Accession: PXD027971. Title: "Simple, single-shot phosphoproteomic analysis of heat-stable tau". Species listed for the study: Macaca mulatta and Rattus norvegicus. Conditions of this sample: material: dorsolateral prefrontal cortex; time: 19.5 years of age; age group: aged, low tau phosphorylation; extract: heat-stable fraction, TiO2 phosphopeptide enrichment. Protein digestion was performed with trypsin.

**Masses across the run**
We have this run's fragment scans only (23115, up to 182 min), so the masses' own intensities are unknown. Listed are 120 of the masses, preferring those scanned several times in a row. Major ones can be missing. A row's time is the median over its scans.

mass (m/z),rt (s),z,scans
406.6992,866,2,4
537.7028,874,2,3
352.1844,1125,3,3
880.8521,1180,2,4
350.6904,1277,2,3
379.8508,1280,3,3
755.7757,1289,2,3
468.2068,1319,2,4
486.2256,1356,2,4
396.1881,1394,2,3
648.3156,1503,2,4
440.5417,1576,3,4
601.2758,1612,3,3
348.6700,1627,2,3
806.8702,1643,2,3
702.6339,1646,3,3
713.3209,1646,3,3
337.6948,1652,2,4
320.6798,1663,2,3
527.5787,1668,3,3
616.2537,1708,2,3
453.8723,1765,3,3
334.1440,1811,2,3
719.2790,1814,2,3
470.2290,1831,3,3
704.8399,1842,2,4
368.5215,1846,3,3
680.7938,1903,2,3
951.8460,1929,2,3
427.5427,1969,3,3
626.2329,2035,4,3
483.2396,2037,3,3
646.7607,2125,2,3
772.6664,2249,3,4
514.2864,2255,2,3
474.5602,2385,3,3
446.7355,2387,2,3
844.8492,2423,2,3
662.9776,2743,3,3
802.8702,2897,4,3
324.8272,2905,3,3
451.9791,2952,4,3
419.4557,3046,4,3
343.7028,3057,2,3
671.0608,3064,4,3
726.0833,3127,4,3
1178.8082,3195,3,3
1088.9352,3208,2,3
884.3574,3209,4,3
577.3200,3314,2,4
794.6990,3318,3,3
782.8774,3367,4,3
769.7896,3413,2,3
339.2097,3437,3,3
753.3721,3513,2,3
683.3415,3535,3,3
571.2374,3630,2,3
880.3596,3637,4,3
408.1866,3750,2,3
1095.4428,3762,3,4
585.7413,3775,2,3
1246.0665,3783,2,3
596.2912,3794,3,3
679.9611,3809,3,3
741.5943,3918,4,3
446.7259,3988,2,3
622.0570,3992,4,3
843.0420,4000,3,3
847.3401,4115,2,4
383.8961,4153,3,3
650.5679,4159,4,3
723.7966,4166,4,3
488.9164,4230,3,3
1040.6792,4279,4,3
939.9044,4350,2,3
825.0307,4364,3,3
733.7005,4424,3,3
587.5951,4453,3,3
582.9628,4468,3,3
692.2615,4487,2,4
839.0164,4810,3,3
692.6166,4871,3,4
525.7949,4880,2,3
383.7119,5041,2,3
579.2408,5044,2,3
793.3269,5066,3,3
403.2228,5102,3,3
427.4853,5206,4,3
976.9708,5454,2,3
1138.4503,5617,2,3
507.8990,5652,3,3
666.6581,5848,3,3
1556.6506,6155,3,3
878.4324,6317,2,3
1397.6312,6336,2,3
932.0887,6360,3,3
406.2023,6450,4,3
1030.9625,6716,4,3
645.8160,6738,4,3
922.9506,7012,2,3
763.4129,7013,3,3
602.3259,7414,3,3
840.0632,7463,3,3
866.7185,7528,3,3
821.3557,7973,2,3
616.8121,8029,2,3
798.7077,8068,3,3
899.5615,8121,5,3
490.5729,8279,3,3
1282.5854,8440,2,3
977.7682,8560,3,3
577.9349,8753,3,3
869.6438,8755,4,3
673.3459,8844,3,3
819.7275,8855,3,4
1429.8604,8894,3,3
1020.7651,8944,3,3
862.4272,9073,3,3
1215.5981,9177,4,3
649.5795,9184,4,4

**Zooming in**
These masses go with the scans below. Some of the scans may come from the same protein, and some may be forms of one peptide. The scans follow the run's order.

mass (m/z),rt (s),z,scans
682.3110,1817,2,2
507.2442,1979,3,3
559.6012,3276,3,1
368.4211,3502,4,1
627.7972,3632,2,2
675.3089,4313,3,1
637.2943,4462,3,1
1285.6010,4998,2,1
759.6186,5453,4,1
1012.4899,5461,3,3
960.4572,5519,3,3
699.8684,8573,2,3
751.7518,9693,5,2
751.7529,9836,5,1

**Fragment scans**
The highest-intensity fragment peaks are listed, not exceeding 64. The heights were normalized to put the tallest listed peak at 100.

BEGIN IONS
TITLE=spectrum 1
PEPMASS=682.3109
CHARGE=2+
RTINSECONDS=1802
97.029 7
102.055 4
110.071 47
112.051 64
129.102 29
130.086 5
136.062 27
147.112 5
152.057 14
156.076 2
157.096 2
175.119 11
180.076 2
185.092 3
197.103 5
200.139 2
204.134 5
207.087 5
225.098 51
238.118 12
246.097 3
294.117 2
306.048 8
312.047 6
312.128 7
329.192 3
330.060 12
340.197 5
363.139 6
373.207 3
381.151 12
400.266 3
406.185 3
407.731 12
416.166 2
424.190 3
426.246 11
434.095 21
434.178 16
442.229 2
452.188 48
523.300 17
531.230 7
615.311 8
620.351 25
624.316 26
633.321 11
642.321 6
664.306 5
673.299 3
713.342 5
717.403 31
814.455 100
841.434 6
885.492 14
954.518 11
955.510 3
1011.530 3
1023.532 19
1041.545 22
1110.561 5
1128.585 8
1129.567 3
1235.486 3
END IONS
Matched peaks: 175.119 [y1], 329.192 [y3], 426.246 [y4], 523.300 [y5], 620.351 [y6], 717.403 [y7], 814.455 [y8], 407.731 [y8 2+], 885.492 [y9], 225.098 [b2], 312.128 [b3], 954.518 [y10-H3PO4], 1041.545 [y11-H3PO4], 1128.585 [y12-H3PO4], 207.087 [b2-H2O], 294.117 [b3-H2O], 381.151 [b4-H3PO4], 452.188 [b5-H3PO4], 197.103 [a2], 633.321 [prec-H3PO4 2+], 673.299 [prec-H2O 2+], 110.071 [imm H]
Putative IDs: {"HSSS[Phospho]APPPPPPGR": 0.98}
Source protein: WAS/WASL-interacting protein family member 2 (WIPF2, G7NI88)

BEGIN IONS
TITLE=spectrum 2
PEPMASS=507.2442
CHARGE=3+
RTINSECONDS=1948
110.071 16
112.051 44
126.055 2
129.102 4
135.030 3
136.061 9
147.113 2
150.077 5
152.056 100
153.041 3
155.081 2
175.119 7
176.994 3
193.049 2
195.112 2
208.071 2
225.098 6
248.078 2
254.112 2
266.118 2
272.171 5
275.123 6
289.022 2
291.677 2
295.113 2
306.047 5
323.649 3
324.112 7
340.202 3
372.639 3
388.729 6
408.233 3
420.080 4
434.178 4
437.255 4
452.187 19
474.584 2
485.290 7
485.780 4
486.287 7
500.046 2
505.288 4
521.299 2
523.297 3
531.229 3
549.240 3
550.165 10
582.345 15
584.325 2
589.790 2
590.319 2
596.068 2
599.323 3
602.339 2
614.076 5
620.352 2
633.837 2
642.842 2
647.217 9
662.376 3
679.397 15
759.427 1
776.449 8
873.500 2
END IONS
Compared with scan 1, this peptide measures about 156.10 Da heavier. Recurring here: that scan's b2 and y1. Shifted by that mass: that scan's y3 to 485.290 (y4 here), y4 to 582.345 (y5 here), y5 to 679.397 (y6 here), y6 to 776.449 (y7 here), y7 to 873.500 (y8 here).
Matched peaks: 175.119 [y1], 485.290 [y4], 582.345 [y5], 291.677 [y5 2+], 679.397 [y6], 340.202 [y6 2+], 776.449 [y7], 388.729 [y7 2+], 873.500 [y8], 437.255 [y8 2+], 485.780 [y9 2+], 521.299 [y10 2+], 225.098 [b2], 550.165 [b5], 647.217 [b6], 324.112 [b6 2+], 372.639 [b7 2+], 662.376 [y6-NH3], 759.427 [y7-NH3], 599.323 [y12-H3PO4 2+], 642.842 [y13-H3PO4 2+], 452.187 [b5-H3PO4], 549.240 [b6-H3PO4], 275.123 [b6-H3PO4 2+], 323.649 [b7-H3PO4 2+], 474.584 [prec-H3PO4 3+], 155.081 [PG internal], 195.112 [PP internal], 408.233 [PPGR internal], 505.288 [PPPGR internal], 602.339 [PPPPGR internal], 110.071 [imm H]
Putative IDs: {"HSS[Phospho]SAPPPPPPGRR": 0.60, "HSSS[Phospho]APPPPPPGRR": 0.35}
Source protein: WAS/WASL-interacting protein family member 2 (WIPF2, G7NI88)

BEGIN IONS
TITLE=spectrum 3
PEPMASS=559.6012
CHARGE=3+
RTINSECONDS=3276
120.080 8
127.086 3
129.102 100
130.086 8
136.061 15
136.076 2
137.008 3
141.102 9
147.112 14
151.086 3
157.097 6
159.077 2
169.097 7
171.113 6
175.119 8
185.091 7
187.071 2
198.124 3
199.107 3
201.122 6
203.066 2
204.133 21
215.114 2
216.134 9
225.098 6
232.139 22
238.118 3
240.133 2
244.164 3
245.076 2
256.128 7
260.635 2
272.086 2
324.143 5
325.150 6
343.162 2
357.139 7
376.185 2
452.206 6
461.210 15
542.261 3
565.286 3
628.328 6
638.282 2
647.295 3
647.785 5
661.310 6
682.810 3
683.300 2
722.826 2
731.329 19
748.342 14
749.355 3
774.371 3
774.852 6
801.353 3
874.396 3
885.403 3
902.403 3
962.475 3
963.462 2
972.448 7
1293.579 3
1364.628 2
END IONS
Matched peaks: no assignments
Putative IDs: not identified

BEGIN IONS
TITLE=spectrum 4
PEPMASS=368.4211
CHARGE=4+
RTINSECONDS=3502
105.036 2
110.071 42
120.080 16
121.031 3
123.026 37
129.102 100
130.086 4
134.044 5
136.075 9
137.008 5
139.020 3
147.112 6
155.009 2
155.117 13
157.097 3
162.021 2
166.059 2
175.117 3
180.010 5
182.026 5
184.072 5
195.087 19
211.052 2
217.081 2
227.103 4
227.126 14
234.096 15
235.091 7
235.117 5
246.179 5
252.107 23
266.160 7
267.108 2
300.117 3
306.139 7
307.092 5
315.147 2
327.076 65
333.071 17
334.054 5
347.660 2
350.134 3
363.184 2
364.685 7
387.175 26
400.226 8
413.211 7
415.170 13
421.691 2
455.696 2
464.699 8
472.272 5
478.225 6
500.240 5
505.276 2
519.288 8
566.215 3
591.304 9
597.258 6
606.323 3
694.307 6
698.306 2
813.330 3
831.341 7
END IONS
Matched peaks: 134.044 [y1], 235.091 [y2], 363.184 [y3], 500.240 [y4], 315.147 [y5 2+], 831.341 [y7], 464.699 [y8 2+], 195.087 [b2], 252.107 [b3], 415.170 [b4], 421.691 [b8 2+], 217.081 [y2-H2O], 306.139 [y5-H2O 2+], 813.330 [y7-H2O], 455.696 [y8-H2O 2+], 234.096 [b3-H2O], 387.175 [a4], 300.117 [PSD internal], 566.215 [PSDEH internal], 694.307 [PSDEHK internal], 110.071 [imm H], 136.075 [imm Y]
Putative IDs: {"HGGYKPSDEHKTD": 0.99}
Source protein: Creatine kinase B-type (CKB, A0A1D5RHN0)

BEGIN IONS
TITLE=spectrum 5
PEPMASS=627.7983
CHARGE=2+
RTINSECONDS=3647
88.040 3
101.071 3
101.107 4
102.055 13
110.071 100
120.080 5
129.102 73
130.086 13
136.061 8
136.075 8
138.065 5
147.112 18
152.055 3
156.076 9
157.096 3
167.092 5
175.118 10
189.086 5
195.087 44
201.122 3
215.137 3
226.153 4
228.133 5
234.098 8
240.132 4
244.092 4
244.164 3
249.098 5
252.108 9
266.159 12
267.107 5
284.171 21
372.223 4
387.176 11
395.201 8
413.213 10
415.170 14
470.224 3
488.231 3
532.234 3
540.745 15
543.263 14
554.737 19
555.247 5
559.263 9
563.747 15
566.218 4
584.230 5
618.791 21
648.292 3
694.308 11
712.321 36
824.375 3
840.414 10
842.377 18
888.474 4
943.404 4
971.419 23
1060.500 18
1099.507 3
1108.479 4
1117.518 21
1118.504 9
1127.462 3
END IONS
Compared with scan 4, this peptide measures about 216.07 Da lighter. The peaks in common include that scan's b2, b3 and b4. Shifted by that mass: scan 4's y3 to 147.112 (y1 here), y4 to 284.171 (y2 here).
Matched peaks: 147.112 [y1], 284.171 [y2], 413.213 [y3], 712.321 [y6], 840.414 [y7], 1060.500 [y9], 1117.518 [y10], 559.263 [y10 2+], 195.087 [b2], 252.108 [b3], 415.170 [b4], 543.263 [b5], 842.377 [b8], 971.419 [b9], 1108.479 [b10], 554.737 [b10 2+], 129.102 [y1-H2O], 130.086 [y1-NH3], 266.159 [y2-H2O], 395.201 [y3-H2O], 694.308 [y6-H2O], 1099.507 [y10-H2O], 234.098 [b3-H2O], 824.375 [b8-H2O], 167.092 [a2], 387.176 [a4], 618.791 [prec-H2O 2+], 226.153 [KP internal], 249.098 [EH-H2O internal], 267.107 [EH internal], 566.218 [PSDEH internal], 88.040 [imm D], 101.107 [imm K], 102.055 [imm E], 110.071 [imm H], 136.075 [imm Y]
Putative IDs: {"HGGYKPSDEHK": 0.99}
Source protein: Creatine kinase B-type (CKB, A0A1D5RHN0)

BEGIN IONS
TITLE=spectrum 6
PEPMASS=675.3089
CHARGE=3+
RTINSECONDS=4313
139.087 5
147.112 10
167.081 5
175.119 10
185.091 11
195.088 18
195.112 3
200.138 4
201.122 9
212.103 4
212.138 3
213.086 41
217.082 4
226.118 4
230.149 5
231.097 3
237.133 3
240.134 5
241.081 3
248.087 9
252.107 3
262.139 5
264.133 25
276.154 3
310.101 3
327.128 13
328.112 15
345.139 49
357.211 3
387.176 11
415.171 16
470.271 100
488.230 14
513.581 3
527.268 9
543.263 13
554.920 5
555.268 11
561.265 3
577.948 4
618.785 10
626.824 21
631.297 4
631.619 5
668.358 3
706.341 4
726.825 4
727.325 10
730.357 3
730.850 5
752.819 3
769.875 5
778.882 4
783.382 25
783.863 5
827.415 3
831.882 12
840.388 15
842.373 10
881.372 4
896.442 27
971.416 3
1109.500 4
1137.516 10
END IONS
Compared with scan 4, this peptide measures about 553.25 Da heavier. Recurring here: that scan's b2, b3 and b4.
Matched peaks: 248.087 [y2], 345.139 [y3], 195.088 [b2], 252.107 [b3], 415.171 [b4], 543.263 [b5], 842.373 [b8], 971.416 [b9], 618.785 [b11 2+], 726.825 [b13 2+], 840.388 [b15 2+], 327.128 [y3-H2O], 328.112 [y3-NH3], 831.882 [b15-NH3 2+], 387.176 [a4]
Putative IDs: {"HGGYKPSDEHKTDLNPDN": 0.99}
Source protein: Creatine kinase B-type (CKB, A0A1D5RHN0)

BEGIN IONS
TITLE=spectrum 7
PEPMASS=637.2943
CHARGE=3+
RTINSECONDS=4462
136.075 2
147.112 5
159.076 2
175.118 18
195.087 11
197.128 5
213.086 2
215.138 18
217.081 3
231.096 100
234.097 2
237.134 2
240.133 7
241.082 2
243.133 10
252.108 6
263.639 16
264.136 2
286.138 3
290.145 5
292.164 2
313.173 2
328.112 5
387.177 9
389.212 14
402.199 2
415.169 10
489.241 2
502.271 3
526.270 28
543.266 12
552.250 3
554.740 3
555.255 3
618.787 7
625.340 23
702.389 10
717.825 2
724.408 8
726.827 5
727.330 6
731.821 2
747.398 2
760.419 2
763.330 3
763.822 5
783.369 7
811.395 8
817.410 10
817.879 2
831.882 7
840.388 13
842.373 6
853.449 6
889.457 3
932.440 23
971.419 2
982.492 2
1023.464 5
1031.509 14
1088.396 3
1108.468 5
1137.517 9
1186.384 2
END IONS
Relative to scan 6, this peptide measures about 114.04 Da lighter. Shared peaks include that scan's b3, b4, b5, b8, b9, b11 2+, b13 2+ and b15 2+. Moved by the same mass: scan 6's y3 to 231.096 (y2 here).
Matched peaks: 231.096 [y2], 195.087 [b2], 252.108 [b3], 415.169 [b4], 543.266 [b5], 842.373 [b8], 971.419 [b9], 1108.468 [b10], 554.740 [b10 2+], 618.787 [b11 2+], 726.827 [b13 2+], 783.369 [b14 2+], 840.388 [b15 2+], 213.086 [y2-H2O], 328.112 [y3-NH3], 234.097 [b3-H2O], 717.825 [b13-H2O 2+], 831.882 [b15-NH3 2+], 387.177 [a4], 136.075 [imm Y], 727.330 [b13 2+ isotope]
Putative IDs: {"HGGYKPSDEHKTDLNPD": 0.99}
Source protein: Creatine kinase B-type (CKB, A0A1D5RHN0)

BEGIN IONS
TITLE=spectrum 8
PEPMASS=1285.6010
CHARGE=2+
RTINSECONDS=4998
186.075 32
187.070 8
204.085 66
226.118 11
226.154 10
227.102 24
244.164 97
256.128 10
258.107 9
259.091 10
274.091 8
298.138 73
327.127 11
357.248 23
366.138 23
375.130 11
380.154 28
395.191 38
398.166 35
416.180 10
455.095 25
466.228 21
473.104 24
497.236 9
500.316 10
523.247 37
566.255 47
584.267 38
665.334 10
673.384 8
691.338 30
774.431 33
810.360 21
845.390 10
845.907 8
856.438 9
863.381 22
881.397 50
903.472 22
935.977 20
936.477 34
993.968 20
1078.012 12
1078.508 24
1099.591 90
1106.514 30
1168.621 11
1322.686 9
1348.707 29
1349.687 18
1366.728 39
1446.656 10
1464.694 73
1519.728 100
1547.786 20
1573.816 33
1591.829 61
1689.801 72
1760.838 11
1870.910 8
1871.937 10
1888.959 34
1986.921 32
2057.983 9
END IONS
Matched peaks: 244.164 [y2], 357.248 [y3], 673.384 [y6], 774.431 [y7], 903.472 [y8], 1099.591 [y10], 1464.694 [y13], 1689.801 [y15], 1760.838 [y16], 1986.921 [y18], 993.968 [y18 2+], 2057.983 [y19], 1078.012 [y20 2+], 187.070 [b2], 258.107 [b3], 416.180 [b5], 584.267 [b7], 810.360 [b9], 881.397 [b10], 1106.514 [b12], 226.154 [y2-H2O], 1168.621 [y11-H3PO4], 1366.728 [y13-H3PO4], 1591.829 [y15-H3PO4], 1888.959 [y18-H3PO4], 398.166 [b5-H2O], 566.255 [b7-H2O], 863.381 [b10-H2O], 1078.508 [a12], 226.118 [PQ internal], 227.102 [PE internal], 256.128 [ASP internal], 298.138 [APE internal], 395.191 [PAPE internal], 466.228 [PAPEA internal], 523.247 [PEAPQ internal]
Putative IDs: {"EGAASPAPEAPQPTS[Phospho]PVETSTQLPK": 0.95}
Source protein: Coiled-coil domain containing 9 (CCDC9, A0A5F7ZUE4)

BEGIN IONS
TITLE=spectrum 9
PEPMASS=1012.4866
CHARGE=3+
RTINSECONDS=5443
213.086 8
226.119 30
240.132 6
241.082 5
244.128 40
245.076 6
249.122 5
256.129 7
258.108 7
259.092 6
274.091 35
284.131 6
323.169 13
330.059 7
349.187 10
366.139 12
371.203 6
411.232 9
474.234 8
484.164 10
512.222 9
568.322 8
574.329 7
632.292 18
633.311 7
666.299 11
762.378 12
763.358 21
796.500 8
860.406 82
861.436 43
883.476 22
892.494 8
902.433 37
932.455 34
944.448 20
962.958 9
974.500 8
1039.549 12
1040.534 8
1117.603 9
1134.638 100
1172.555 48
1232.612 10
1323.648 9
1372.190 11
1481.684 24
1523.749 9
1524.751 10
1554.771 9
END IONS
Matched peaks: 284.131 [y2], 512.222 [y4], 666.299 [y6], 763.358 [y7], 860.406 [y8], 1172.555 [y11], 1481.684 [y14], 902.433 [y17 2+], 1232.612 [b11], 1554.771 [b14], 932.455 [b17 2+], 944.448 [y18-NH3 2+], 1134.638 [b11-H3PO4], 883.476 [b17-H3PO4 2+], 1039.549 [b20-H3PO4 2+], 213.086 [PD internal], 226.119 [PQ internal], 323.169 [PPQ internal], 349.187 [PPPG internal]
Putative IDs: {"RRATLGPT[Phospho]PTTPPQPPDPSQPPPGPMQH": 0.50, "RRATLGPTPTT[Phospho]PPQPPDPSQPPPGPMQH": 0.20, "RRAT[Phospho]LGPTPTTPPQPPDPSQPPPGPMQH": 0.10, "RRATLGPTPT[Phospho]TPPQPPDPSQPPPGPMQH": 0.05}
Source protein: E3 ubiquitin-protein ligase PPP1R11 (PPP1R11, Q5TM51)

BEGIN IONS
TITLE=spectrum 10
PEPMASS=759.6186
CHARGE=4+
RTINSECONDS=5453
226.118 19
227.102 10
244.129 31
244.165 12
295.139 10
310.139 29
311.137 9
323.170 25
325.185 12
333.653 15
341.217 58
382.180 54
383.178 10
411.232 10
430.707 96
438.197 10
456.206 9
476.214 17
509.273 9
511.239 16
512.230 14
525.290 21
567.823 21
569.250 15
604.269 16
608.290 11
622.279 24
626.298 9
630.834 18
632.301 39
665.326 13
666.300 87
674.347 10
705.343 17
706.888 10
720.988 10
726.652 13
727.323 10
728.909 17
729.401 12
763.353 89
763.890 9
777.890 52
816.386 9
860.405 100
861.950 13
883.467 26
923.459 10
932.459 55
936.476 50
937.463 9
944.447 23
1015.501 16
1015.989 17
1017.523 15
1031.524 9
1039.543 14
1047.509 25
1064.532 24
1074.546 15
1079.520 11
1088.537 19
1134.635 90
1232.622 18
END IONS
Matched peaks: 512.230 [y4], 569.250 [y5], 666.300 [y6], 333.653 [y6 2+], 763.353 [y7], 382.180 [y7 2+], 860.405 [y8], 430.707 [y8 2+], 1232.622 [b11], 665.326 [b12 2+], 777.890 [b14 2+], 932.459 [b17 2+], 1088.537 [b20 2+], 944.447 [y18-NH3 2+], 1134.635 [b11-H3PO4], 567.823 [b11-H3PO4 2+], 608.290 [b11-NH3 2+], 705.343 [b13-NH3 2+], 728.909 [b14-H3PO4 2+], 883.467 [b17-H3PO4 2+], 923.459 [b17-H2O 2+], 1015.501 [b19-H2O 2+], 1015.989 [b19-NH3 2+], 1039.543 [b20-H3PO4 2+], 1079.520 [b20-H2O 2+], 226.118 [PQ internal], 310.139 [PPD internal], 323.170 [PPQ internal], 438.197 [QPPD internal], 622.279 [PPDPSQ internal], 632.301 [PPQPPD internal]
Putative IDs: {"RRATLGPT[Phospho]PTTPPQPPDPSQPPPGPMQH": 0.65, "RRATLGPTPTT[Phospho]PPQPPDPSQPPPGPMQH": 0.10, "RRAT[Phospho]LGPTPTTPPQPPDPSQPPPGPMQH": 0.05, "RRATLGPTPT[Phospho]TPPQPPDPSQPPPGPMQH": 0.05}
Source protein: E3 ubiquitin-protein ligase PPP1R11 (PPP1R11, Q5TM51)

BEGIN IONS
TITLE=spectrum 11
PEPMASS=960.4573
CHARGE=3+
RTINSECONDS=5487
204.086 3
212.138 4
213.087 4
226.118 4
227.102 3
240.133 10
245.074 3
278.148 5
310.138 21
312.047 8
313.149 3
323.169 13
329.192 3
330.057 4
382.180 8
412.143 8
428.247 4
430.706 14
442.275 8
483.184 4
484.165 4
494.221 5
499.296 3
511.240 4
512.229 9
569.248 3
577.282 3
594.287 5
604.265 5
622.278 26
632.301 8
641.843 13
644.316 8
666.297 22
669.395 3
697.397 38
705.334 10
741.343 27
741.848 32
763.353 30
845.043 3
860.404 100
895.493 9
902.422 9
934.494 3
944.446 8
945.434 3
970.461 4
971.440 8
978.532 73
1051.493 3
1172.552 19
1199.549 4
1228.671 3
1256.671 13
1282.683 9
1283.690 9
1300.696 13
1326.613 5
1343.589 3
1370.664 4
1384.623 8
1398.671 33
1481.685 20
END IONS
Matched peaks: 512.229 [y4], 569.248 [y5], 666.297 [y6], 763.353 [y7], 382.180 [y7 2+], 860.404 [y8], 430.706 [y8 2+], 1172.552 [y11], 1384.623 [y13], 1481.685 [y14], 741.343 [y14 2+], 902.422 [y17 2+], 1326.613 [y25 2+], 329.192 [b3], 442.275 [b4], 499.296 [b5], 697.397 [b7], 895.493 [b9], 1398.671 [b13], 971.440 [y9-NH3], 978.532 [b10-H3PO4], 1300.696 [b13-H3PO4], 213.087 [PD internal], 226.118 [PQ internal], 310.138 [PPD internal], 313.149 [PSQ internal], 323.169 [PPQ internal], 494.221 [PPDPS internal], 577.282 [PPPGPM internal], 622.278 [PPDPSQ internal], 632.301 [PPQPPD internal], 741.848 [y14 2+ isotope]
Putative IDs: {"RATLGPTPTT[Phospho]PPQPPDPSQPPPGPMQH": 0.98}
Source protein: E3 ubiquitin-protein ligase PPP1R11 (PPP1R11, Q5TM51)

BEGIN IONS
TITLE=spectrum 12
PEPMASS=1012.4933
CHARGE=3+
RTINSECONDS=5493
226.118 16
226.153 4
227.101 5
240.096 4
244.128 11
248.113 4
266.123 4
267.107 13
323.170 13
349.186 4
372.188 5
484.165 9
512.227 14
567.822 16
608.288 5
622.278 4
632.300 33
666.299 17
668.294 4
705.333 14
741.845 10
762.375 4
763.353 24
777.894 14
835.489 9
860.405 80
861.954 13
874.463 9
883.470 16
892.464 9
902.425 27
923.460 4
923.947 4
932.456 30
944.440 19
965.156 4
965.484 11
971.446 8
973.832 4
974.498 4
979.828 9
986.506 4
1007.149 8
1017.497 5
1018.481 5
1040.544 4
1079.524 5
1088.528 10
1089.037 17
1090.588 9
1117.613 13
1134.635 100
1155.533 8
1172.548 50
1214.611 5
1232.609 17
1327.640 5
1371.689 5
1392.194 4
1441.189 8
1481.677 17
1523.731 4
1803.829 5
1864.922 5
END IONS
Relative to scan 11, this peptide measures about 156.11 Da heavier. Recurring here: that scan's y4, y6, y7, y8, y11, y14 and y17 2+.
Matched peaks: 512.227 [y4], 666.299 [y6], 763.353 [y7], 860.405 [y8], 1172.548 [y11], 1481.677 [y14], 1803.829 [y17], 902.425 [y17 2+], 1232.609 [b11], 777.894 [b14 2+], 932.456 [b17 2+], 1088.528 [b20 2+], 266.123 [y2-H2O], 267.107 [y2-NH3], 971.446 [y9-NH3], 944.440 [y18-NH3 2+], 835.489 [b8-H3PO4], 1134.635 [b11-H3PO4], 1214.611 [b11-H2O], 567.822 [b11-H3PO4 2+], 883.470 [b17-H3PO4 2+], 923.947 [b17-NH3 2+], 1079.524 [b20-H2O 2+], 979.828 [prec-H3PO4 3+], 226.118 [PQ internal], 323.170 [PPQ internal], 349.186 [PPPG internal], 608.288 [PPGPMQ internal], 622.278 [PPDPSQ internal], 632.300 [PPQPPD internal], 1089.037 [b20 2+ isotope]
Putative IDs: {"RRATLGPT[Phospho]PTTPPQPPDPSQPPPGPMQH": 0.65, "RRAT[Phospho]LGPTPTTPPQPPDPSQPPPGPMQH": 0.10, "RRATLGPTPTT[Phospho]PPQPPDPSQPPPGPMQH": 0.10}
Source protein: E3 ubiquitin-protein ligase PPP1R11 (PPP1R11, Q5TM51)

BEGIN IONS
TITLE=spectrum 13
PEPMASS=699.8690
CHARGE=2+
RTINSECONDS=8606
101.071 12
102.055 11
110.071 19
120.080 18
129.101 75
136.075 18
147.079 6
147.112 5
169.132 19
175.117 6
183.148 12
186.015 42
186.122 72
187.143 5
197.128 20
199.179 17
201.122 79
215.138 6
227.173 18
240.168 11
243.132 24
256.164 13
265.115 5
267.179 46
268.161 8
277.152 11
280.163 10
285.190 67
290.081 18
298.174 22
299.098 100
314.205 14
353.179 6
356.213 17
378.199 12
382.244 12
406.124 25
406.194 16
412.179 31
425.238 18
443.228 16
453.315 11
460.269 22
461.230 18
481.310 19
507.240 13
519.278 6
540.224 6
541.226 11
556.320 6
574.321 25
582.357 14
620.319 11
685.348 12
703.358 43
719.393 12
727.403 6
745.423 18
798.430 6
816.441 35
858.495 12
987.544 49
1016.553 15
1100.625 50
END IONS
Matched peaks: 186.015 [y1], 299.098 [y2], 412.179 [y3], 541.226 [y4], 186.122 [b2], 285.190 [b3], 382.244 [b4], 481.310 [b5], 582.357 [b6], 745.423 [b7], 858.495 [b8], 987.544 [b9], 1100.625 [b10], 201.122 [y2-H3PO4], 314.205 [y3-H3PO4], 719.393 [y6-H3PO4], 1016.553 [y9-H3PO4], 267.179 [b3-H2O], 268.161 [b3-NH3], 727.403 [b7-H2O], 453.315 [a5], 169.132 [VP-CO internal], 197.128 [VP internal], 199.179 [LL-CO internal], 215.138 [LE-CO internal], 227.173 [LL internal], 243.132 [LE internal], 265.115 [TY internal], 277.152 [YL internal], 280.163 [PVT-H2O internal], 298.174 [PVT internal], 356.213 [LEL internal], 378.199 [TYL internal], 406.194 [YLE internal], 507.240 [TYLE internal], 519.278 [YLEL internal], 574.321 [PVTYL internal], 703.358 [PVTYLE internal], 102.055 [imm E], 136.075 [imm Y]
Putative IDs: {"GKVPVTYLELLS[Phospho]": 0.99}
Source protein: Endophilin-B2 (Sh3glb2, Q5PPJ9, Rattus norvegicus)

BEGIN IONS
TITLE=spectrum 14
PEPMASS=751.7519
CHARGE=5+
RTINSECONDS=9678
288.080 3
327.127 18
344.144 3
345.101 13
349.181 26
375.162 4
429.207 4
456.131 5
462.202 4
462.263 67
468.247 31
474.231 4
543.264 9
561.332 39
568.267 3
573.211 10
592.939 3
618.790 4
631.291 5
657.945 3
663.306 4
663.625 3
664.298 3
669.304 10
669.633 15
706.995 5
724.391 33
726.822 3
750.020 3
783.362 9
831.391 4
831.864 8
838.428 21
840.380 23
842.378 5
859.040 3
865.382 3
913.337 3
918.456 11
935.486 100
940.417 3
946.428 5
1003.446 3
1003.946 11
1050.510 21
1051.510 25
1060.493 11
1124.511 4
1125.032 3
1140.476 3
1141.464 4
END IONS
Against scan 6, the neutral mass is about 1730.82 Da heavier. The peaks in common include that scan's b5, b8, b11 2+, b13 2+ and b15 2+.
Matched peaks: 349.181 [y3], 462.263 [y4], 561.332 [y5], 724.391 [y6], 838.428 [y7], 935.486 [y8], 468.247 [y8 2+], 1050.510 [y9], 543.264 [b5], 842.378 [b8], 618.790 [b11 2+], 669.304 [b12 2+], 726.822 [b13 2+], 783.362 [b14 2+], 840.380 [b15 2+], 592.939 [b16 3+], 946.428 [b17 2+], 631.291 [b17 3+], 1003.946 [b18 2+], 669.633 [b18 3+], 1060.493 [b19 2+], 1124.511 [b20 2+], 750.020 [b20 3+], 918.456 [y8-NH3], 831.391 [b15-H2O 2+], 831.864 [b15-NH3 2+], 288.080 [GDD internal], 327.127 [NPD internal], 344.144 [DN[Deamidated]L internal], 345.101 [GGDD internal], 375.162 [PNY internal], 474.231 [PNYV internal], 1051.510 [y9 isotope]
Putative IDs: {"HGGYKPSDEHKTDLNPDN[Deamidated]LQGGDDLDPNYVLSSR": 0.60, "HGGYKPSDEHKTDLNPDNLQGGDDLDPNYVLSSR at M+1": 0.20, "HGGYKPSDEHKTDLNPDNLQ[Deamidated]GGDDLDPNYVLSSR": 0.15}
Source protein: Creatine kinase B-type (CKB, A0A1D5RHN0)

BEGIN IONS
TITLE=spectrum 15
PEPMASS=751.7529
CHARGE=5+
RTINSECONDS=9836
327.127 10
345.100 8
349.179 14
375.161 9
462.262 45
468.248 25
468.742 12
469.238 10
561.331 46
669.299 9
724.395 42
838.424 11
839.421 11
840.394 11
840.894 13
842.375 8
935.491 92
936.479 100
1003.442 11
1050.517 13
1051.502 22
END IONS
Matched peaks: 349.179 [y3], 462.262 [y4], 561.331 [y5], 724.395 [y6], 935.491 [y8], 468.248 [y8 2+], 1050.517 [y9], 842.375 [b8], 840.394 [b15 2+], 1003.442 [b18 2+], 669.299 [b18 3+], 327.127 [NPD internal], 345.100 [GGDD internal], 375.161 [PNY internal], 840.894 [b15 2+ isotope]
Putative IDs: {"HGGYKPSDEHKTDLNPDNLQGGDDLDPNYVLSSR at M+1": 0.40, "HGGYKPSDEHKTDLNPDNLQGGDDLDPN[Deamidated]YVLSSR": 0.30, "HGGYKPSDEHKTDLN[Deamidated]PDNLQGGDDLDPNYVLSSR": 0.05}
Source protein: Creatine kinase B-type (CKB, A0A1D5RHN0), if the peptide is right

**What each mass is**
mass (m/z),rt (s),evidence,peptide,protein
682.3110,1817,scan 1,HSSS[Phospho]APPPPPPGR,WIPF2
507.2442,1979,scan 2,HSS[Phospho]SAPPPPPPGRR (site uncertain),WIPF2
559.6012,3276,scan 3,unknown,-
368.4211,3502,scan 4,HGGYKPSDEHKTD,CKB
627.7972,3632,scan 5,HGGYKPSDEHK,CKB
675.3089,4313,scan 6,HGGYKPSDEHKTDLNPDN,CKB
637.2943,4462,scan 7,HGGYKPSDEHKTDLNPD,CKB
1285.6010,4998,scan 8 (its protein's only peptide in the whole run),EGAASPAPEAPQPTS[Phospho]PVETSTQLPK,CCDC9 (rests on one peptide)
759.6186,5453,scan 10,RRATLGPT[Phospho]PTTPPQPPDPSQPPPGPMQH (site uncertain),PPP1R11
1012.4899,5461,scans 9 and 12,RRATLGPT[Phospho]PTTPPQPPDPSQPPPGPMQH (site uncertain),PPP1R11
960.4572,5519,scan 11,RATLGPTPTT[Phospho]PPQPPDPSQPPPGPMQH,PPP1R11
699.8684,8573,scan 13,GKVPVTYLELLS[Phospho],Sh3glb2
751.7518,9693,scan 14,HGGYKPSDEHKTDLNPDN[Deamidated]LQGGDDLDPNYVLSSR (modification uncertain),CKB
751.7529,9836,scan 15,HGGYKPSDEHKTDLNPDNLQGGDDLDPNYVLSSR at M+1 (only a guess),"CKB, if the peptide is right"

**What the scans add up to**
- Scans 1 and 2: 2 peptides of WAS/WASL-interacting protein family member 2 (WIPF2, G7NI88). These scans cover residues 172-185 of its 440 residues.
- Scans 4, 5, 6, 7 and 14: 5 peptides of Creatine kinase B-type (CKB, A0A1D5RHN0). These scans cover residues 109-142 of its 393 residues. Scan 15 may belong here too.
- Scans 9, 10, 11 and 12: 2 peptides of E3 ubiquitin-protein ligase PPP1R11 (PPP1R11, Q5TM51). These scans cover residues 99-126 of its 126 residues.